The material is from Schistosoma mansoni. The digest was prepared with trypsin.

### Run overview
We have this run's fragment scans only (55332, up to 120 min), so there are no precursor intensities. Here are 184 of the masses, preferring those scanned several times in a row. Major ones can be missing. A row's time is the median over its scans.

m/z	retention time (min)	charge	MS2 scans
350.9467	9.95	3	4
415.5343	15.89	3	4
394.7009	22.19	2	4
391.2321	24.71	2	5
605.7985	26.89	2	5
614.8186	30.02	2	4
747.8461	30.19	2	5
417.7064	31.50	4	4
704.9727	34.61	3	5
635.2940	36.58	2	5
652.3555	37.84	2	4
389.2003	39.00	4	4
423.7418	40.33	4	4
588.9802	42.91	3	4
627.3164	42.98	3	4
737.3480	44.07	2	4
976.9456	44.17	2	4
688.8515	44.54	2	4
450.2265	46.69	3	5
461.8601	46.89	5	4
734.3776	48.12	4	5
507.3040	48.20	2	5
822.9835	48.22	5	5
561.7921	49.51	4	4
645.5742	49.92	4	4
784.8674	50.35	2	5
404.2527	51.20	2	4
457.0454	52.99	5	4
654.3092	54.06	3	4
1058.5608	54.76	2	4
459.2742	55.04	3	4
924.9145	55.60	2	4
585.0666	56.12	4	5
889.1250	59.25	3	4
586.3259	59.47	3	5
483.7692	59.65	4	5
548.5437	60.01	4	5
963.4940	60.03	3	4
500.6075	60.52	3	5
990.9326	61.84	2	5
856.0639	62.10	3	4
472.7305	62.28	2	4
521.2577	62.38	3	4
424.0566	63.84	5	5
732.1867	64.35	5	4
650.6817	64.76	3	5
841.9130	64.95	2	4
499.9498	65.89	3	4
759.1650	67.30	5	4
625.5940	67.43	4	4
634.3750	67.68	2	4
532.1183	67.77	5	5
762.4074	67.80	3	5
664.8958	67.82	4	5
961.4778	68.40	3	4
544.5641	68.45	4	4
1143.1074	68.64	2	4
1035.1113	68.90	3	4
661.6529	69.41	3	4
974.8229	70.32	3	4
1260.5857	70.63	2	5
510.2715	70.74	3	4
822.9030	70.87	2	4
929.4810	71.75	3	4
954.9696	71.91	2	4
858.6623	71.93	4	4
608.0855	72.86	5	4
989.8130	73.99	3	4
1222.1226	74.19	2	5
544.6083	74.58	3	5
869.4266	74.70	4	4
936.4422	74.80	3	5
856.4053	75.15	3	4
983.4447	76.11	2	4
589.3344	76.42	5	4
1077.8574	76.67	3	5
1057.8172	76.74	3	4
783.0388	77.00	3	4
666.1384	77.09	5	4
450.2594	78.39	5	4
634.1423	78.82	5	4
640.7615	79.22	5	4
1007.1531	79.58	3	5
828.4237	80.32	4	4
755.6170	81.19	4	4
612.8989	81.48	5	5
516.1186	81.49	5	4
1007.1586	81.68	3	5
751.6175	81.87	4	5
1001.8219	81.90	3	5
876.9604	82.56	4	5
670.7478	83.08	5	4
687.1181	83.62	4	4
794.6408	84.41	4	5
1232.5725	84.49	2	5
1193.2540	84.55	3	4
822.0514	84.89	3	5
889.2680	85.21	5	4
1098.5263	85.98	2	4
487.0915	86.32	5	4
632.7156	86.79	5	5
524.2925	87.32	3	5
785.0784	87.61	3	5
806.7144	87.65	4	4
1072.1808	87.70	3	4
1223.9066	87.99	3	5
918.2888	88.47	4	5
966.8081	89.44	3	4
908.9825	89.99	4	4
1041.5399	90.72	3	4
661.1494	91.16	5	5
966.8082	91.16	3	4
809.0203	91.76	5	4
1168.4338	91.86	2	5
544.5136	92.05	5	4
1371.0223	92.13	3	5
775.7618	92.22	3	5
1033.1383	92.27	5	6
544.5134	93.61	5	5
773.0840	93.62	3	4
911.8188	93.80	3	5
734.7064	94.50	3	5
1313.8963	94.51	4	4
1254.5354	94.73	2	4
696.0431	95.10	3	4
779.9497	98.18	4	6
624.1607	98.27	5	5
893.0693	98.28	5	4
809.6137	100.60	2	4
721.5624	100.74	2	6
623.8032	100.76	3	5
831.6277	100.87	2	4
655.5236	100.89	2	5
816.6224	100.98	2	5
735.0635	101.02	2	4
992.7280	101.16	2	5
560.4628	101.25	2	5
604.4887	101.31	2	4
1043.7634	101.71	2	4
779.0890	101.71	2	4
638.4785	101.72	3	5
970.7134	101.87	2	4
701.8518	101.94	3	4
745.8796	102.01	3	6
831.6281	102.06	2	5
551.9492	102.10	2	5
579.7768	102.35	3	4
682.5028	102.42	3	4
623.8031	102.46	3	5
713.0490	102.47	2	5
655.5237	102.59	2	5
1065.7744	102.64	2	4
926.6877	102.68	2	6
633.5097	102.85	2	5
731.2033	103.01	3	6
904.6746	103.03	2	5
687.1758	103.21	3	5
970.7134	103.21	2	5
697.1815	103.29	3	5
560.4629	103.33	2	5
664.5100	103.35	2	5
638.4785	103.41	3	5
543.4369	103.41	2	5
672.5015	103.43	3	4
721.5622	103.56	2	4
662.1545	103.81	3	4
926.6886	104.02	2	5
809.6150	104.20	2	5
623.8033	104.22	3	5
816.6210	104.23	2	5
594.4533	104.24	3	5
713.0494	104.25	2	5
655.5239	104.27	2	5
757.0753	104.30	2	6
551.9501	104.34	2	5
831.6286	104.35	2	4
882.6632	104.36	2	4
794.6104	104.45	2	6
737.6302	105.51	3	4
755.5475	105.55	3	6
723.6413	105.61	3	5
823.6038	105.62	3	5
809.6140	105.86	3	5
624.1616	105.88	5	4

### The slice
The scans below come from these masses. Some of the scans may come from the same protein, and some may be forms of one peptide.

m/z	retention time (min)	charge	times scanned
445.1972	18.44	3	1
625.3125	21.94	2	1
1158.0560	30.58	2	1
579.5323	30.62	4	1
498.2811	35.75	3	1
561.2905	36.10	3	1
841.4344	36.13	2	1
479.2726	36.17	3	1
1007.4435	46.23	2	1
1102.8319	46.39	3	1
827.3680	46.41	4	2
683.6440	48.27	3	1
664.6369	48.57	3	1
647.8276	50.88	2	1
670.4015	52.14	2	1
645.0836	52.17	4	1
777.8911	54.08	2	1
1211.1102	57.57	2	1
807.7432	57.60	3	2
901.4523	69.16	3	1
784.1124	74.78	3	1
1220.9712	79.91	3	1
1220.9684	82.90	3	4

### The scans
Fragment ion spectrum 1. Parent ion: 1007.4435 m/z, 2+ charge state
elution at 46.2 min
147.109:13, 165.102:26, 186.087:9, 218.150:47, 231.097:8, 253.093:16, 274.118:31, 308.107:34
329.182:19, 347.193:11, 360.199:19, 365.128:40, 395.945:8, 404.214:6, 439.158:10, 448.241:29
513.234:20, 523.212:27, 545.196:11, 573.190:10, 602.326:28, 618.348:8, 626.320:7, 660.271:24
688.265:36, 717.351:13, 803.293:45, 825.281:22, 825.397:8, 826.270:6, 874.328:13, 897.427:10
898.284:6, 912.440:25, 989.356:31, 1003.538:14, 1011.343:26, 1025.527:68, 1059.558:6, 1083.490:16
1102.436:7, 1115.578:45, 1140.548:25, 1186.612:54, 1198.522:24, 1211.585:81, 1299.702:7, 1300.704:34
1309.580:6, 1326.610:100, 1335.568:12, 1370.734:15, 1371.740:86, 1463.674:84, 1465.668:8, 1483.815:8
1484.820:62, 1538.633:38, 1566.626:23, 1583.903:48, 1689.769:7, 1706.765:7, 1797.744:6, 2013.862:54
Marked peaks: no assignments
Ranked matches: unidentified

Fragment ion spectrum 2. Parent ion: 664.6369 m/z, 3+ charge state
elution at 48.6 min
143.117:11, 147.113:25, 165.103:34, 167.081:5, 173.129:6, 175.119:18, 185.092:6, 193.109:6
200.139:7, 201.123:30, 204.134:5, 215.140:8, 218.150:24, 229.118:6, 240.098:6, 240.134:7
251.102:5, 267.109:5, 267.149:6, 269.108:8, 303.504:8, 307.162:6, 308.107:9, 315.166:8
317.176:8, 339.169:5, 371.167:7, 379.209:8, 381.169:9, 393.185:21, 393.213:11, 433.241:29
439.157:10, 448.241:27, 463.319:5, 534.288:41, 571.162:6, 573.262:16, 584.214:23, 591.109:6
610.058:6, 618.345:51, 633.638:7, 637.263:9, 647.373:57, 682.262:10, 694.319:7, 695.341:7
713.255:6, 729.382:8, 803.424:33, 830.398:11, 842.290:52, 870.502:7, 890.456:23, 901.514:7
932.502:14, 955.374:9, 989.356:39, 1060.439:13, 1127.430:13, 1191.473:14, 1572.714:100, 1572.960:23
Marked peaks: 618.345 y6 | 989.356 b8 | 803.424 y8 | 201.123 y2-17 | 448.241 y4 | 147.113 y1 | 218.150 y2 | 890.456 y9 | 393.213 y8-18^2 | 439.157 int HDAD | 381.169 int GWH | 308.107 b2 | 729.382 y7-17 | 200.139 y2-18
Ranked matches:
- FC(cam)GWHDADLSGQGITEAK: probable
Protein: 2,3-bisphosphoglycerate-dependent phosphoglycerate mutase (Smp_096760, G4VJD5)

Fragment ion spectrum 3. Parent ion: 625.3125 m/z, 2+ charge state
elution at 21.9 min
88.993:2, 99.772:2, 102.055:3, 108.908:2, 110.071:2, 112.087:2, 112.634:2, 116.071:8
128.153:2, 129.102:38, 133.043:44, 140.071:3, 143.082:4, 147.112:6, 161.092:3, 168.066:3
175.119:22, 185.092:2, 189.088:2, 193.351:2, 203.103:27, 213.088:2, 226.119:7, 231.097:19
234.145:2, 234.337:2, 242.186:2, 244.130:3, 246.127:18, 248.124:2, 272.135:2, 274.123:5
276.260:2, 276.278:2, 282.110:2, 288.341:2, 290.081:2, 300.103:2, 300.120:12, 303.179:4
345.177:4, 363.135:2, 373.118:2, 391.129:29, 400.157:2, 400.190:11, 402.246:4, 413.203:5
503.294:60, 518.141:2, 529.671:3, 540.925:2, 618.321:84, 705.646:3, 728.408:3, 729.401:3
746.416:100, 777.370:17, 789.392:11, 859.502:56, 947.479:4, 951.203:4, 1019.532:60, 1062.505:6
Marked peaks: 746.416 y6 | 618.321 y5 | 503.294 y4 | 1019.532 y8 | 859.502 y7 | 133.043 Imm-C(cam) | 391.129 b3 | 203.103 a2 | 175.119 y1 | 231.097 b2 | 246.127 int C(cam)L-28 | 274.123 int C(cam)L | 402.246 y3 | 303.179 y2 | 345.177 int KDT | 102.055 Imm-E | 728.408 y6-18 | 244.130 int KD | 363.135 a3 | 242.186 int LK | 112.087 Imm-R-17 | 373.118 b3-18 | 290.081 int EC(cam) | 213.088 b2-18
Ranked matches:
- TEC(cam)LKDTVQR: confident
Protein: 2,3-bisphosphoglycerate-dependent phosphoglycerate mutase (Smp_096760, G4VJD5)

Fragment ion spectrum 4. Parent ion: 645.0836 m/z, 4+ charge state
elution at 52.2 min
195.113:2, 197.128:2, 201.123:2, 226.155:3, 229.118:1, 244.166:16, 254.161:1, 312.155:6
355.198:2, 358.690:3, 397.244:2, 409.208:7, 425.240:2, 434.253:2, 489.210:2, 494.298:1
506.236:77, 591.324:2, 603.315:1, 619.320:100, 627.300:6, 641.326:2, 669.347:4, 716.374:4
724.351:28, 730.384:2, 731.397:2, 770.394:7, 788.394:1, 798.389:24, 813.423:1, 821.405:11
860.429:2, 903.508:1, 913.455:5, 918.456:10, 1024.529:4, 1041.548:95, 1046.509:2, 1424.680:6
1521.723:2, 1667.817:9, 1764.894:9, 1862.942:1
Marked peaks: 619.320 b5 | 1041.548 y9 | 506.236 b4 | 244.166 y2 | 1764.894 y16 | 409.208 int PPVD | 627.300 int PVDISD | 312.155 int PVD | 1024.529 y9-17 | 669.347 int PRFPGN | 716.374 b6 | 358.690 b6^2 | 226.155 y2-18 | 197.128 int PV | 591.324 a5 | 641.326 y6 | 425.240 int PVDI | 201.123 int IS | 489.210 b4-17 | 355.198 y3-18 | 195.113 int PP | 254.161 int PR | 788.394 y7 | 813.423 b7 | 603.315 int PPPPVD | 229.118 int DI
Ranked matches:
- RAYDIPPPPVDISDPRFPGNEPK: probable
Protein: 2,3-bisphosphoglycerate-dependent phosphoglycerate mutase (Smp_096760, G4VJD5)

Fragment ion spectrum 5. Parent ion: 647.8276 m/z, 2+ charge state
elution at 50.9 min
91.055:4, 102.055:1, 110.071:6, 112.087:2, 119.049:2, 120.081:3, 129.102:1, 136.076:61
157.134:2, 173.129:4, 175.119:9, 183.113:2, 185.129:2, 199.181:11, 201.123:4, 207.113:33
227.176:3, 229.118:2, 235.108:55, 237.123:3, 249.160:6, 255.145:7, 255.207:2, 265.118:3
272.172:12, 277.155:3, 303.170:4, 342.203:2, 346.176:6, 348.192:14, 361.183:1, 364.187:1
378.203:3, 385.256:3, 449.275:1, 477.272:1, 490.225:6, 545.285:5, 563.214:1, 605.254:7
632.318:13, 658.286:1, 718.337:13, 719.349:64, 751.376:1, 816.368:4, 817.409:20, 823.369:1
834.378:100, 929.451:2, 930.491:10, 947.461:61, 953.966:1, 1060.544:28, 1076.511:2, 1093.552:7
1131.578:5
Marked peaks: 834.378 y7 | 719.349 y6 | 136.076 Imm-Y | 947.461 y8 | 235.108 b2 | 207.113 a2 | 1060.544 y9 | 348.192 b3 | 632.318 y5 | 272.172 y2 | 199.181 int LL-28 | 175.119 y1 | 255.145 y2-17 | 1131.578 y10 | 545.285 y4 | 201.123 int LD-28 | 816.368 y7-18 | 227.176 int LL | 385.256 y3 | 229.118 int LD | 185.129 int AL | 157.134 int AL-28 | 342.203 int LLD | 112.087 Imm-R-17 | 929.451 y8-18
Ranked matches:
- YALLDSSC(cam)IPR: confident
Protein: 2,3-bisphosphoglycerate-dependent phosphoglycerate mutase (Smp_096760, G4VJD5)

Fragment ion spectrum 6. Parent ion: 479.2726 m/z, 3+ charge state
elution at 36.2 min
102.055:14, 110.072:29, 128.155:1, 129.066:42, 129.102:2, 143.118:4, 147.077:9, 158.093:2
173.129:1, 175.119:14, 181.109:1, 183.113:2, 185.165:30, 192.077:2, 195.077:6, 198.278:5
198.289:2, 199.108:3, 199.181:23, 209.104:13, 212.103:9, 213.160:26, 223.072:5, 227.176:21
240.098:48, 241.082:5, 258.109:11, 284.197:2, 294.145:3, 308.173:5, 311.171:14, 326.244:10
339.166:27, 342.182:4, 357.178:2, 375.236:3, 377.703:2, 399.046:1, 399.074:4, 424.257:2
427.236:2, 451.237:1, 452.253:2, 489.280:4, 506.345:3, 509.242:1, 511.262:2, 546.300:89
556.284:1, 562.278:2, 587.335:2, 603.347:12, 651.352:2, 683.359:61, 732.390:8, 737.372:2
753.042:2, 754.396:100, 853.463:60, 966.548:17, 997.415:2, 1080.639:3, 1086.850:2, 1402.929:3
Marked peaks: 754.396 y7 | 546.300 y5 | 683.359 y6 | 853.463 y8 | 240.098 b2-18 | 185.165 int VL-28 | 110.072 Imm-H | 339.166 b3-18 | 213.160 int VL | 199.181 int LI-28 | 227.176 int LI | 966.548 y9 | 175.119 y1 | 102.055 a1 | 209.104 int AH | 258.109 b2 | 326.244 int VLI | 308.173 int VAH | 241.082 b2-17 | 489.280 y4 | 342.182 y6^2 | 375.236 y3 | 737.372 y7-17 | 427.236 y8^2 | 357.178 b3 | 377.703 y7^2 | 452.253 b4-18 | 158.093 y1-17 | 284.197 int IVA | 181.109 int AH-28
Ranked matches:
- EQVLIVAHGNSLR: confident
Protein: 2,3-bisphosphoglycerate-dependent phosphoglycerate mutase (Smp_096760, G4VJD5)

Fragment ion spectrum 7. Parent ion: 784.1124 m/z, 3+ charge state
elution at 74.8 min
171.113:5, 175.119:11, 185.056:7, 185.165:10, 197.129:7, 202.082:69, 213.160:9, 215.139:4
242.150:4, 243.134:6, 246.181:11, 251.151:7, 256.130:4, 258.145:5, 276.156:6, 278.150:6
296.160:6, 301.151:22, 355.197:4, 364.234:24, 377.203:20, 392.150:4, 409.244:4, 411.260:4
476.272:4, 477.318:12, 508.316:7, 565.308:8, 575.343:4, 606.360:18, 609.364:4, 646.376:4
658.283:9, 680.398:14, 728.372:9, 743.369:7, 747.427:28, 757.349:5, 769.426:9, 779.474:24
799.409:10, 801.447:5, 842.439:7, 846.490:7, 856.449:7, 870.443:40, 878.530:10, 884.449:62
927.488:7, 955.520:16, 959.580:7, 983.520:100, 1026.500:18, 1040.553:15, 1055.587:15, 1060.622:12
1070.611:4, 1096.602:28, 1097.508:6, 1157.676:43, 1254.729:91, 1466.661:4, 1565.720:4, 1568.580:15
Marked peaks: 983.520 b8 | 1254.729 y12 | 884.449 b7 | 1157.676 y11 | 1096.602 b9 | 747.427 y7 | 364.234 b3 | 377.203 y3 | 606.360 b5 | 955.520 a8 | 477.318 b4 | 1060.622 y10 | 185.165 int VL-28 | 213.160 int VL | 769.426 b6 | 197.129 int TL-18 | 959.580 y9 | 846.490 y8 | 508.316 int PPTLV | 251.151 int LH | 296.160 int PPT | 243.134 int LE | 278.150 int PPT-18 | 276.156 y2 | 258.145 y2-18 | 171.113 int AV | 476.272 y4 | 411.260 int PTLV | 609.364 int PPTLVT | 409.244 int LPPT | 575.343 y5 | 646.376 y6 | 215.139 int TL
Ranked matches:
- LLHLEYDVLPPTLVTAVVTEK: confident
Protein: Translation initiation factor eIF2B subunit delta (A0A5K4EVN4)

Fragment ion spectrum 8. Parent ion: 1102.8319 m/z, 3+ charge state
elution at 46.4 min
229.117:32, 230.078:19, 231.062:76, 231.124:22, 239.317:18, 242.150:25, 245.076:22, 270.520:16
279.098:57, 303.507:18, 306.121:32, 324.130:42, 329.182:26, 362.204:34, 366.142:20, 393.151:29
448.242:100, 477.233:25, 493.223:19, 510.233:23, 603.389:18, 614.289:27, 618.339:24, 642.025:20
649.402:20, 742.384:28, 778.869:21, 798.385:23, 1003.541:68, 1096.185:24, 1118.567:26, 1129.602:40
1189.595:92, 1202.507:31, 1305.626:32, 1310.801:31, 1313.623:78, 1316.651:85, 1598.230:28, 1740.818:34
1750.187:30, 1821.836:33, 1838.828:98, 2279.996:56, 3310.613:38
Marked peaks: 448.242 y4 | 1189.595 y12 | 1003.541 y10 | 324.130 b3 | 306.121 b3-18 | 393.151 b4-18 | 1118.567 y11 | 329.182 y3-18 | 618.339 y6 | 510.233 b5
Ranked matches:
- HGESVYNEENRFC(cam)GWHDADLSGQGITEAK: probable
Protein: 2,3-bisphosphoglycerate-dependent phosphoglycerate mutase (Smp_096760, G4VJD5)

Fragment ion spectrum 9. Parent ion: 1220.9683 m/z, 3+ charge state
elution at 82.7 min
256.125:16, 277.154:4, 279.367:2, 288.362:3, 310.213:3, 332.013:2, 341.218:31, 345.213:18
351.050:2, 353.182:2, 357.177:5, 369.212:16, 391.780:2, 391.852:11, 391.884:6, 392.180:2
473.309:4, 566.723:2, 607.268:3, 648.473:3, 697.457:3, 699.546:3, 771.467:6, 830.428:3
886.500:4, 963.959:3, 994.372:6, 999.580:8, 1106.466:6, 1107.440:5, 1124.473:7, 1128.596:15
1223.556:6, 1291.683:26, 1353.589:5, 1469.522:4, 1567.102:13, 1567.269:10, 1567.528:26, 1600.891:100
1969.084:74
Marked peaks: 1600.891 y14 | 1969.084 y18 | 341.218 int LNI | 1291.683 y11 | 345.213 y3 | 369.212 int IPTG | 999.580 y9 | 1124.473 b10 | 771.467 y7 | 1223.556 b11 | 994.372 b9-17 | 1106.466 b10-18 | 1107.440 b10-17 | 357.177 int ELN | 886.500 y8 | 473.309 y4 | 277.154 b2 | 310.213 int PLV | 607.268 b5 | 392.180 b3
Ranked matches:
- YLDNTSDSDIVELNIPTGIPLVYELDANLKPTK: probable
Protein: 2,3-bisphosphoglycerate-dependent phosphoglycerate mutase (Smp_096760, G4VJD5)

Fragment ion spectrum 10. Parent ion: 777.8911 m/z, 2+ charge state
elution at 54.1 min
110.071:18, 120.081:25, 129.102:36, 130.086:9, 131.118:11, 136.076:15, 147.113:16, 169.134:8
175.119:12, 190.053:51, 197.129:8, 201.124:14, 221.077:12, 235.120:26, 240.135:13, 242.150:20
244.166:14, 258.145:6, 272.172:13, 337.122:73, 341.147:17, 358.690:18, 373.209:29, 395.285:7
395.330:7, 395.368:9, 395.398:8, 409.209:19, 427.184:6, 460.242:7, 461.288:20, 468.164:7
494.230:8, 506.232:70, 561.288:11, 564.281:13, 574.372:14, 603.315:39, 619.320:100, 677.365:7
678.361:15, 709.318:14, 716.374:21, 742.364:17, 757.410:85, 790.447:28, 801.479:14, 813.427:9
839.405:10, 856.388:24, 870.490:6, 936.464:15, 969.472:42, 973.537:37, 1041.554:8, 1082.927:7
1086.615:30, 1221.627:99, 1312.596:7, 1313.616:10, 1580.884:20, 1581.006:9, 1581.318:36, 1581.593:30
Compared with scan 4, the neutral mass is about 1022.54 Da lighter. Recurring here: that scan's b4, b5, b6 and b7. Moved by the same mass: that scan's y16 to 742.364 (y7 here).
Marked peaks: 619.320 b5 | 1221.627 b11 | 506.232 b4 | 603.315 int PPPPVD | 716.374 b6 | 409.209 int PPVD | 742.364 y7 | 936.464 y9 | 136.076 Imm-Y | 221.077 y2 | 839.405 y8 | 813.427 b7
Ranked matches:
- RAYDIPPPPVDISD: probable
Protein: 2,3-bisphosphoglycerate-dependent phosphoglycerate mutase (Smp_096760, G4VJD5)

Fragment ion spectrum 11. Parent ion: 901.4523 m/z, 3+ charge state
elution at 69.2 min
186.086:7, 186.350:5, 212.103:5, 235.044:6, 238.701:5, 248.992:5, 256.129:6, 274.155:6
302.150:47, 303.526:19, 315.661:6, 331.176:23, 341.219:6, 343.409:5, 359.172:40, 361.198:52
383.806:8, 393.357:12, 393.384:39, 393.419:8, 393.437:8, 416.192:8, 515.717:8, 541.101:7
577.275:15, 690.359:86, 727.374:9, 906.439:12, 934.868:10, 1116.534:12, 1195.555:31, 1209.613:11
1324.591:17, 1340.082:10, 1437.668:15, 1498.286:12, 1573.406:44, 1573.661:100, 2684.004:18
Marked peaks: 690.359 y5 | 361.198 y2 | 302.150 int PGF | 359.172 int PGFG | 1195.555 y10 | 1324.591 y11 | 1437.668 y12 | 577.275 y4 | 906.439 y7 | 727.374 b8 | 256.129 int GPT
Ranked matches:
- GIPGFGPTGLPDRIESTTTDLSEWR: probable
Protein: Translation initiation factor eIF2B subunit delta (A0A5K4EVN4)

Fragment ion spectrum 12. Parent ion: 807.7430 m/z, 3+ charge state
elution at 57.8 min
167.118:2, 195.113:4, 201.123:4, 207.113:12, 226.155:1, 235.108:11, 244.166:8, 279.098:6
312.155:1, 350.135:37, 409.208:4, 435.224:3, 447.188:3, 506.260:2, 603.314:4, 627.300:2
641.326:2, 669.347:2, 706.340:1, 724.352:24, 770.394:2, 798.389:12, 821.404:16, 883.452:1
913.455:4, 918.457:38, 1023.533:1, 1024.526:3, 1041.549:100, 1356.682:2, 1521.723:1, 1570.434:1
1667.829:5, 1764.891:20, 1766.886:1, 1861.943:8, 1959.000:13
Relative to scan 4, the neutral mass is about 156.10 Da lighter. The peaks in common include that scan's y2, y6, y9 and y16. Moved by the same mass: scan 4's b4 to 350.135 (b3 here).
Marked peaks: 1041.549 y9 | 350.135 b3 | 1764.891 y16 | 1959.000 y18 | 207.113 a2 | 235.108 b2 | 244.166 y2 | 1861.943 y17 | 279.098 int YD | 1667.829 y15 | 201.123 int IS | 603.314 int PPPPVD | 195.113 int PP | 409.208 int PPVD | 1024.526 y9-17 | 1356.682 y12 | 506.260 int PPPVD | 641.326 y6 | 669.347 int PRFPGN | 627.300 int PVDISD | 167.118 int PP-28 | 226.155 y2-18 | 312.155 int PVD | 1023.533 y9-18
Ranked matches:
- AYDIPPPPVDISDPRFPGNEPK: probable
Protein: 2,3-bisphosphoglycerate-dependent phosphoglycerate mutase (Smp_096760, G4VJD5)

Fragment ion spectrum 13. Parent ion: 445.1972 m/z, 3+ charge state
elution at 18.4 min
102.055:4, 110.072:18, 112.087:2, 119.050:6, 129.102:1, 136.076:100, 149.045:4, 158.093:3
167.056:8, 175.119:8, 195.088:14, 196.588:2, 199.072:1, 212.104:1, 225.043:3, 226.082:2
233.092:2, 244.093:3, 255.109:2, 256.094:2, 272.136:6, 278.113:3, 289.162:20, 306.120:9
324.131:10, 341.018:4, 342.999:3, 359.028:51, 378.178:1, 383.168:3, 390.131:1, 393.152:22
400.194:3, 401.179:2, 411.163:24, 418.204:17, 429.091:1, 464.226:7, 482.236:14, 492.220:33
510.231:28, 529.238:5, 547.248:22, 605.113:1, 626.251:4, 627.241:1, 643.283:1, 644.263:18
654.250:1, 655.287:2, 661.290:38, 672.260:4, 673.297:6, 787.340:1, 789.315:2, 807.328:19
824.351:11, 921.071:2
Marked peaks: 136.076 Imm-Y | 661.290 y5 | 492.220 b5-18 | 510.231 b5 | 411.163 b4 | 393.152 b4-18 | 547.248 y4 | 289.162 y2 | 807.328 y6-17 | 644.263 y5-17 | 110.072 Imm-H | 418.204 y3 | 482.236 a5 | 195.088 b2 | 824.351 y6 | 324.131 b3 | 306.120 b3-18 | 175.119 y1 | 673.297 b6 | 272.136 y2-17 | 529.238 y4-18 | 102.055 Imm-E | 400.194 y3-18 | 278.113 int YN | 383.168 a4 | 244.093 int NE | 158.093 y1-17 | 112.087 Imm-R-17 | 226.082 int NE-18 | 655.287 b6-18 | 401.179 y3-17 | 643.283 y5-18 | 787.340 b7
Ranked matches:
- HGESVYNEENR: confident
Protein: 2,3-bisphosphoglycerate-dependent phosphoglycerate mutase (Smp_096760, G4VJD5)

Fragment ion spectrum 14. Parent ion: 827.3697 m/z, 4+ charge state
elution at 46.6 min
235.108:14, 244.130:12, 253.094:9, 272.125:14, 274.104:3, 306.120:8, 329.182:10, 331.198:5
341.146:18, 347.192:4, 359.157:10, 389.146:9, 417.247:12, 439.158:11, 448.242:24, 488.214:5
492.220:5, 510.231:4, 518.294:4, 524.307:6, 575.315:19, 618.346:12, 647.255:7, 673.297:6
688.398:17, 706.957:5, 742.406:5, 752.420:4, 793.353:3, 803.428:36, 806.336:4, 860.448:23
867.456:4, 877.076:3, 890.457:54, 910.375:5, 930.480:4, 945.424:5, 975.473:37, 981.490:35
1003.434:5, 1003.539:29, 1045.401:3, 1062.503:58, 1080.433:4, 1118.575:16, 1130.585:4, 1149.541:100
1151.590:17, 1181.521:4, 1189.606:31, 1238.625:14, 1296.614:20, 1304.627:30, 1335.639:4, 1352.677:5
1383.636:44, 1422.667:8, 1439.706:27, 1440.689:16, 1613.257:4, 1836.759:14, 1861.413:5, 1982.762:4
The same neutral mass as scan 8, in a different charge state and at about the same time. Recurring here: scan 8's b5, y4, y6, y10, y11 and y12.
Marked peaks: 890.457 y9 | 803.428 y8 | 1189.606 y12 | 1304.627 y13 | 1003.539 y10 | 448.242 y4 | 1118.575 y11 | 618.346 y6 | 439.158 int HDAD | 329.182 y3-18 | 306.120 b3-18 | 673.297 b6 | 492.220 b5-18 | 488.214 b12^3 | 510.231 b5 | 806.336 b20^3 | 347.192 y3 | 274.104 int GES
Ranked matches:
- HGESVYNEENRFC(cam)GWHDADLSGQGITEAK: probable
Protein: 2,3-bisphosphoglycerate-dependent phosphoglycerate mutase (Smp_096760, G4VJD5)

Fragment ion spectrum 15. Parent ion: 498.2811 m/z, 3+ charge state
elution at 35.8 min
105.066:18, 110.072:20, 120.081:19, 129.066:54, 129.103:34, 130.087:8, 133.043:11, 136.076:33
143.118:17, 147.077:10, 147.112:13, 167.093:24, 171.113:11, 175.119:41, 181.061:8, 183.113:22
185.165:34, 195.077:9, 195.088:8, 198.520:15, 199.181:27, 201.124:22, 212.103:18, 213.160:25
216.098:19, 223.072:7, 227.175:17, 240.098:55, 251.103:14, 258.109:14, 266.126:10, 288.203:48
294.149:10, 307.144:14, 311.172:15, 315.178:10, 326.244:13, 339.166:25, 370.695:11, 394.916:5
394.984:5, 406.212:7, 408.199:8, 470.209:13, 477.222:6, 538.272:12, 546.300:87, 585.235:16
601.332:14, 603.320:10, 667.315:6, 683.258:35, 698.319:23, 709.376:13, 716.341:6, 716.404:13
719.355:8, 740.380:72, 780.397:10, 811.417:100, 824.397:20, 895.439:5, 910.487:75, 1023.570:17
Against scan 6, this peptide measures about 57.03 Da heavier. Shared peaks include scan 6's b2, y1 and y5. Moved by the same mass, divided by the ion's charge: scan 6's y6 to 740.380, y6^2 to 370.695, y7 to 811.417, y7^2 to 406.212, y8 to 910.487.
Marked peaks: 811.417 y7 | 546.300 y5 | 910.487 y8 | 740.380 y6 | 240.098 b2-18 | 288.203 y2 | 175.119 y1 | 185.165 int VL-28 | 199.181 int LI-28 | 213.160 int VL | 339.166 b3-18 | 201.124 int SL | 183.113 int SL-18 | 110.072 Imm-H | 227.175 int LI | 143.118 int VA-28 | 1023.570 y9 | 258.109 b2 | 326.244 int VLI | 370.695 y6^2 | 171.113 int VA | 266.126 int AH(cam) | 603.320 b11^2 | 406.212 y7^2
Ranked matches:
- EQVLIVAH(cam)GNSLR: likely
Protein: 2,3-bisphosphoglycerate-dependent phosphoglycerate mutase (Smp_096760, G4VJD5), if the peptide is right

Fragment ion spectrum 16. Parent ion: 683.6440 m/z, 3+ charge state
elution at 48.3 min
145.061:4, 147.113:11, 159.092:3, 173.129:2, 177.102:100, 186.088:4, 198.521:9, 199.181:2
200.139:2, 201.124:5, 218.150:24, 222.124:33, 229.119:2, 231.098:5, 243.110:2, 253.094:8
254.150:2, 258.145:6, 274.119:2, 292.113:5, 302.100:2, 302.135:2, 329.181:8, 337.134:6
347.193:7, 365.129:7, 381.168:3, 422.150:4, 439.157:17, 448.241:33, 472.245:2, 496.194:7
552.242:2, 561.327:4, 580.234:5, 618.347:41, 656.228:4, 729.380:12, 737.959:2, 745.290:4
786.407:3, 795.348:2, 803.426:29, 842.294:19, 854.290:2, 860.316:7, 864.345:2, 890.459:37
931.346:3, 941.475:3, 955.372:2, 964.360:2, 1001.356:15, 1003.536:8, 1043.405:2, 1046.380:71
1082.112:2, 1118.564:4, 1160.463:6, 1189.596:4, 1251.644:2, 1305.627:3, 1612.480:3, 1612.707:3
Against scan 2, this peptide measures about 57.02 Da heavier. Recurring here: scan 2's y1, y2, y4, y6, y8 and y9. Moved by the same mass: that scan's b2 to 365.129, b8 to 1046.380.
Marked peaks: 177.102 a1 | 1046.380 b8 | 618.347 y6 | 890.459 y9 | 448.241 y4 | 803.426 y8 | 218.150 y2 | 439.157 int HDAD | 729.380 y7-17 | 147.113 y1 | 329.181 y3-18 | 253.094 int HD | 1003.536 y10 | 860.316 b6 | 365.129 b2 | 347.193 y3 | 496.194 int GWHD | 258.145 int LSG | 337.134 a2 | 201.124 y2-17 | 580.234 b9^2 | 231.098 int TE | 745.290 b5 | 561.327 y5 | 1118.564 y11 | 145.061 int SG | 422.150 b3 | 186.088 int GQ | 1189.596 y12 | 931.346 b7 | 381.168 int GWH | 786.407 y8-17 | 159.092 Imm-W | 302.135 int TEA | 243.110 int GQG | 302.100 int DAD | 200.139 y2-18 | 229.119 int DL
Ranked matches:
- (cam)-FC(cam)GWHDADLSGQGITEAK: probable
Protein: 2,3-bisphosphoglycerate-dependent phosphoglycerate mutase (Smp_096760, G4VJD5)

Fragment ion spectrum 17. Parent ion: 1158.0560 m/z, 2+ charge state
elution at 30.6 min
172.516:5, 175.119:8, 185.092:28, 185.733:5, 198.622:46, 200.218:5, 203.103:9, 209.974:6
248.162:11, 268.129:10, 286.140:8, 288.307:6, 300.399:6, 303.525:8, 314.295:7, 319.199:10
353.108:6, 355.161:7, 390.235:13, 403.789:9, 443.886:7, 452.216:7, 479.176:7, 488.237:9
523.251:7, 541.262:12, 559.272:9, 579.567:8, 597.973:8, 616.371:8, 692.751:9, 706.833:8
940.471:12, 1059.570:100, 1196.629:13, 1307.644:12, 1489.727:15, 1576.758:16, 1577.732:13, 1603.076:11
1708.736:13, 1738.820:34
Marked peaks: 1059.570 y10 | 1738.820 y15 | 185.092 b2-18 | 1708.736 b15-17 | 1196.629 y11 | 390.235 y4 | 248.162 y2 | 319.199 y3 | 559.272 b6-18 | 203.103 b2 | 488.237 b5-18 | 286.140 b3-18
Ranked matches:
- TTTTTAYSYEHPDKESLAATK: probable
Protein: Myb-like protein AA (A0A3Q0KHX9)

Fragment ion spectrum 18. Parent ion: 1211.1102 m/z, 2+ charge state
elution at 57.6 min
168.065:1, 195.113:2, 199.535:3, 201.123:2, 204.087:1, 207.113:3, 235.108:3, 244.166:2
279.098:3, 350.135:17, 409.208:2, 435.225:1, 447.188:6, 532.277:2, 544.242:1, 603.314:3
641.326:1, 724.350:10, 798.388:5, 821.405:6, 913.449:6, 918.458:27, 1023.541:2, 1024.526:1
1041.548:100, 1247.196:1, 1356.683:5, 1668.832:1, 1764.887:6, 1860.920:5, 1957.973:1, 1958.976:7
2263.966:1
Same neutral mass as scan 12, at another charge and at about the same time. Recurring here: that scan's b2, b3, y2, y6, y9, y12, y16 and y18.
Marked peaks: 1041.548 y9 | 350.135 b3 | 1958.976 y18 | 1764.887 y16 | 1860.920 b17-17 | 1356.683 y12 | 235.108 b2 | 603.314 int PPPPVD | 207.113 a2 | 279.098 int YD | 201.123 int IS | 409.208 int PPVD | 1023.541 y9-18 | 195.113 int PP | 244.166 y2 | 1024.526 y9-17 | 641.326 y6
Ranked matches:
- AYDIPPPPVDISDPRFPGNEPK: probable
Protein: 2,3-bisphosphoglycerate-dependent phosphoglycerate mutase (Smp_096760, G4VJD5)

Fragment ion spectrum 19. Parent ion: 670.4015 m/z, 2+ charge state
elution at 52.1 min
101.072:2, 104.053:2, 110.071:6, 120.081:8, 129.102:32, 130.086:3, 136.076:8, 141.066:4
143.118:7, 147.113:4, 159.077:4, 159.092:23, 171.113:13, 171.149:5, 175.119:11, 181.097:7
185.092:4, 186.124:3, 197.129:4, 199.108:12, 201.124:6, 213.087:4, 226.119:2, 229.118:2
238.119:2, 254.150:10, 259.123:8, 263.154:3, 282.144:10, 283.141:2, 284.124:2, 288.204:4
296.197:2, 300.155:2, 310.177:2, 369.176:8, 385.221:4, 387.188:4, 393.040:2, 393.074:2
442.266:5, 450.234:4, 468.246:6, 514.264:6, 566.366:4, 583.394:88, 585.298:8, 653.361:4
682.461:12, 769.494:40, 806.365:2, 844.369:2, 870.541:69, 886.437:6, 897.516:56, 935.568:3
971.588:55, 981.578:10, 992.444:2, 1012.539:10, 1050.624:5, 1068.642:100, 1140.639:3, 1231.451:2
Marked peaks: 1068.642 y10 | 583.394 y5 | 870.541 y8 | 971.588 y9 | 769.494 y7 | 171.113 int PT-28 | 682.461 y6 | 199.108 int PT | 175.119 y1 | 282.144 int PTT-18 | 254.150 b3-18 | 181.097 int PT-18 | 1050.624 y10-18 | 387.188 int PTTS | 141.066 b2-18 | 566.366 y5-17 | 159.077 b2 | 197.129 int VP | 288.204 y2 | 300.155 int PTT | 296.197 int VPV
Ranked matches:
- GTLPTTSVPVVLR: confident
Protein: Translation initiation factor eIF2B subunit delta (A0A5K4EVN4)

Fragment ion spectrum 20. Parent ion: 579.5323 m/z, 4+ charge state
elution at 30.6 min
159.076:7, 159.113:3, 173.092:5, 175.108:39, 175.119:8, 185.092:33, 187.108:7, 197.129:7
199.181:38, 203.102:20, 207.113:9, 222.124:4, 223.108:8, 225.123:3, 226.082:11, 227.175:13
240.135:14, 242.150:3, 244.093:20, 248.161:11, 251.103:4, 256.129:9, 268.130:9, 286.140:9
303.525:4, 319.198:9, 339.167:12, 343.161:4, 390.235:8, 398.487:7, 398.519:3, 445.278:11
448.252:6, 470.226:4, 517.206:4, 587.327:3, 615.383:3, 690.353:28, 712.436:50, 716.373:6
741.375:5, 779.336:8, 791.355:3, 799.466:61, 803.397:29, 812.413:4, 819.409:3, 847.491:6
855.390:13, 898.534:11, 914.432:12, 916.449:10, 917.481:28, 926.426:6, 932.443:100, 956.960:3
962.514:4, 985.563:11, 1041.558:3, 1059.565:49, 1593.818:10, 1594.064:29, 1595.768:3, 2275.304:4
The same neutral mass as scan 17, at another charge and at about the same time. The peaks in common include scan 17's b2, y2, y3, y4 and y10.
Marked peaks: 1059.565 y10 | 175.108 a2 | 185.092 b2-18 | 203.102 b2 | 248.161 y2 | 286.140 b3-18 | 319.198 y3 | 390.235 y4 | 187.108 y4-17^2 | 847.491 y8 | 517.206 int SYEH | 962.514 y9 | 470.226 int PDKE | 1041.558 y10-18
Ranked matches:
- TTTTTAYSYEHPDKESLAATK: probable
Protein: Myb-like protein AA (A0A3Q0KHX9)

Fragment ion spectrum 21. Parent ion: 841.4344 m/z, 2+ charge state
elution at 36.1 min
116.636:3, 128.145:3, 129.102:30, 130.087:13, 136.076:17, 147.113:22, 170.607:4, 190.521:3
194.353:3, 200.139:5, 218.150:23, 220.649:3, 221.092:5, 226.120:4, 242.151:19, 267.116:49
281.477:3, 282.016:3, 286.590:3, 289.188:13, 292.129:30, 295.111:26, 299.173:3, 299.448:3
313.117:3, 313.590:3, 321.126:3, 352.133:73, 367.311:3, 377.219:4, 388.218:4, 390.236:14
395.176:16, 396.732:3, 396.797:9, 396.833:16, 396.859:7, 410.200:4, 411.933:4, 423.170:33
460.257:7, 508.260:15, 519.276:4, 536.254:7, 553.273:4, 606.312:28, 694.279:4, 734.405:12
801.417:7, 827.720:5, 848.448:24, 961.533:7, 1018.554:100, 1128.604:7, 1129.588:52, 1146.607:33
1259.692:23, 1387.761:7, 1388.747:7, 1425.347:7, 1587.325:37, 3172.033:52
Marked peaks: 1018.554 y10 | 352.133 b3 | 1129.588 y11-17 | 267.116 a2 | 423.170 b4 | 1146.607 y11 | 292.129 int YGA | 129.102 y1-18 | 606.312 y6 | 295.111 b2 | 848.448 y8 | 218.150 y2 | 1259.692 y12 | 147.113 y1 | 242.151 int LQ | 136.076 Imm-Y | 395.176 a4 | 508.260 a5 | 390.236 y4 | 289.188 y3 | 130.087 y1-17 | 734.405 y7 | 1387.761 y14 | 961.533 y9 | 536.254 b5 | 1128.604 y11-18 | 200.139 y2-18 | 221.092 int YG | 519.276 y5 | 299.173 int LQG
Ranked matches:
- MYGALQGLNKSETAAK: confident
Protein: 2,3-bisphosphoglycerate-dependent phosphoglycerate mutase (Smp_096760, G4VJD5)

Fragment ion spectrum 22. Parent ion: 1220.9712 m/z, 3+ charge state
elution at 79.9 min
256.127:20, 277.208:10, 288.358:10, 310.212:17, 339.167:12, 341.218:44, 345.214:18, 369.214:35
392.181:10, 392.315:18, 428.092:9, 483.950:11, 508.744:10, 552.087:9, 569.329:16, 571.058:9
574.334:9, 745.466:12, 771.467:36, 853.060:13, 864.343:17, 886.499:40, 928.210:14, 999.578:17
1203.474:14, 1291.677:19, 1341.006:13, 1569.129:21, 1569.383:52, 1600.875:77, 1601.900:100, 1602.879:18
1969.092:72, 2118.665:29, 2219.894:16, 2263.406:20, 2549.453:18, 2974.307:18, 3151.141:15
Same precursor as scan 9, but 3 min earlier. Shared peaks include scan 9's b3, y3, y7, y8, y9, y11, y14 and y18.
Marked peaks: 1600.875 y14 | 1969.092 y18 | 341.218 int LNI | 886.499 y8 | 771.467 y7 | 369.214 int IPTG | 256.127 int PTG | 1291.677 y11 | 345.214 y3 | 999.578 y9 | 310.212 int PLV | 392.181 b3
Ranked matches:
- YLDNTSDSDIVELNIPTGIPLVYELDANLKPTK: probable
Protein: 2,3-bisphosphoglycerate-dependent phosphoglycerate mutase (Smp_096760, G4VJD5)

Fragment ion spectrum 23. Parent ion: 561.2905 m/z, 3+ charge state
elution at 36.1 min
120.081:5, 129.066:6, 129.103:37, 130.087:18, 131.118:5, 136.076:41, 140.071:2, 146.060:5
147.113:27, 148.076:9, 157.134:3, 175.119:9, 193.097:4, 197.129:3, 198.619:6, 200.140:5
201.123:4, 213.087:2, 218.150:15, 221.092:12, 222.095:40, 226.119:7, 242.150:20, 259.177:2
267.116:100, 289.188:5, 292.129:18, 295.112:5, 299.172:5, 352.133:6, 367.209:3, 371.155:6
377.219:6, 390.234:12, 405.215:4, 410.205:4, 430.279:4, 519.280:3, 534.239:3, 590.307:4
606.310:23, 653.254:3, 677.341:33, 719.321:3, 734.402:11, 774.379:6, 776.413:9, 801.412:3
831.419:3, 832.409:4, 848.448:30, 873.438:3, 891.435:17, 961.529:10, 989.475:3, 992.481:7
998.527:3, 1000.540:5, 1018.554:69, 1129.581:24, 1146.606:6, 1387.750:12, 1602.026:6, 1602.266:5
Same neutral mass as scan 21, in a different charge state and at about the same time. Recurring here: scan 21's y5, y6, y7, y8, y9, y10, y11 and y14.
Marked peaks: 267.116 a2 | 1018.554 y10 | 136.076 Imm-Y | 129.103 y1-18 | 848.448 y8 | 147.113 y1 | 1129.581 y11-17 | 606.310 y6 | 242.150 int LQ | 292.129 int YGA | 130.087 y1-17 | 218.150 y2 | 1387.750 y14 | 221.092 int YG | 390.234 y4 | 734.402 y7 | 961.529 y9 | 129.066 int GA | 1146.606 y11 | 352.133 b3 | 1000.540 y10-18 | 200.140 y2-18 | 299.172 int LQG | 289.188 y3 | 295.112 b2 | 193.097 int YG-28 | 405.215 int YGAL | 201.123 y2-17 | 831.419 y8-17 | 519.280 y5
Ranked matches:
- MYGALQGLNKSETAAK: confident
Protein: 2,3-bisphosphoglycerate-dependent phosphoglycerate mutase (Smp_096760, G4VJD5)

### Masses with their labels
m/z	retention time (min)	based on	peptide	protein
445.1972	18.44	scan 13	HGESVYNEENR	Smp_096760
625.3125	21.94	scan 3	TEC(cam)LKDTVQR	Smp_096760
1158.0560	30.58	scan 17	TTTTTAYSYEHPDKESLAATK	Myb-like protein AA (A0A3Q0KHX9)
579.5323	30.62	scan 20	TTTTTAYSYEHPDKESLAATK	Myb-like protein AA (A0A3Q0KHX9)
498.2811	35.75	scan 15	EQVLIVAH(cam)GNSLR (uncertain)	Smp_096760, if the peptide is right
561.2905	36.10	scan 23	MYGALQGLNKSETAAK	Smp_096760
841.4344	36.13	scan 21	MYGALQGLNKSETAAK	Smp_096760
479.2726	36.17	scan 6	EQVLIVAHGNSLR	Smp_096760
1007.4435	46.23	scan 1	unlabelled	-
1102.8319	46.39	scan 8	HGESVYNEENRFC(cam)GWHDADLSGQGITEAK	Smp_096760
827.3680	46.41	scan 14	HGESVYNEENRFC(cam)GWHDADLSGQGITEAK	Smp_096760
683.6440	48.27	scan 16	(cam)-FC(cam)GWHDADLSGQGITEAK	Smp_096760
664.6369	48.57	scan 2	FC(cam)GWHDADLSGQGITEAK	Smp_096760
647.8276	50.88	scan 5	YALLDSSC(cam)IPR	Smp_096760
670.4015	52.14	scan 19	GTLPTTSVPVVLR	Translation initiation factor eIF2B subunit delta (A0A5K4EVN4)
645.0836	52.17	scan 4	RAYDIPPPPVDISDPRFPGNEPK	Smp_096760
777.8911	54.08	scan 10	RAYDIPPPPVDISD	Smp_096760
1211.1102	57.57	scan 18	AYDIPPPPVDISDPRFPGNEPK	Smp_096760
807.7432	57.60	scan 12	AYDIPPPPVDISDPRFPGNEPK	Smp_096760
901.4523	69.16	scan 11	GIPGFGPTGLPDRIESTTTDLSEWR	Translation initiation factor eIF2B subunit delta (A0A5K4EVN4)
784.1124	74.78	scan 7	LLHLEYDVLPPTLVTAVVTEK	Translation initiation factor eIF2B subunit delta (A0A5K4EVN4)
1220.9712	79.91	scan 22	YLDNTSDSDIVELNIPTGIPLVYELDANLKPTK	Smp_096760
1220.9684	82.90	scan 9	YLDNTSDSDIVELNIPTGIPLVYELDANLKPTK	Smp_096760

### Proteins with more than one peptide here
- Scans 2, 3, 4, 5, 6, 8, 9, 10, 12, 13, 14, 16, 18, 21, 22 and 23: 11 peptides of 2,3-bisphosphoglycerate-dependent phosphoglycerate mutase (Smp_096760, G4VJD5). These scans cover residues 11-39, 91-106, 117-160, 177-189 and 194-226 of its 250 residues. Scan 15 may belong here too.
- Scans 7, 11 and 19: 3 peptides of Translation initiation factor eIF2B subunit delta (A0A5K4EVN4). These scans cover residues 473-497 and 504-537 of its 546 residues.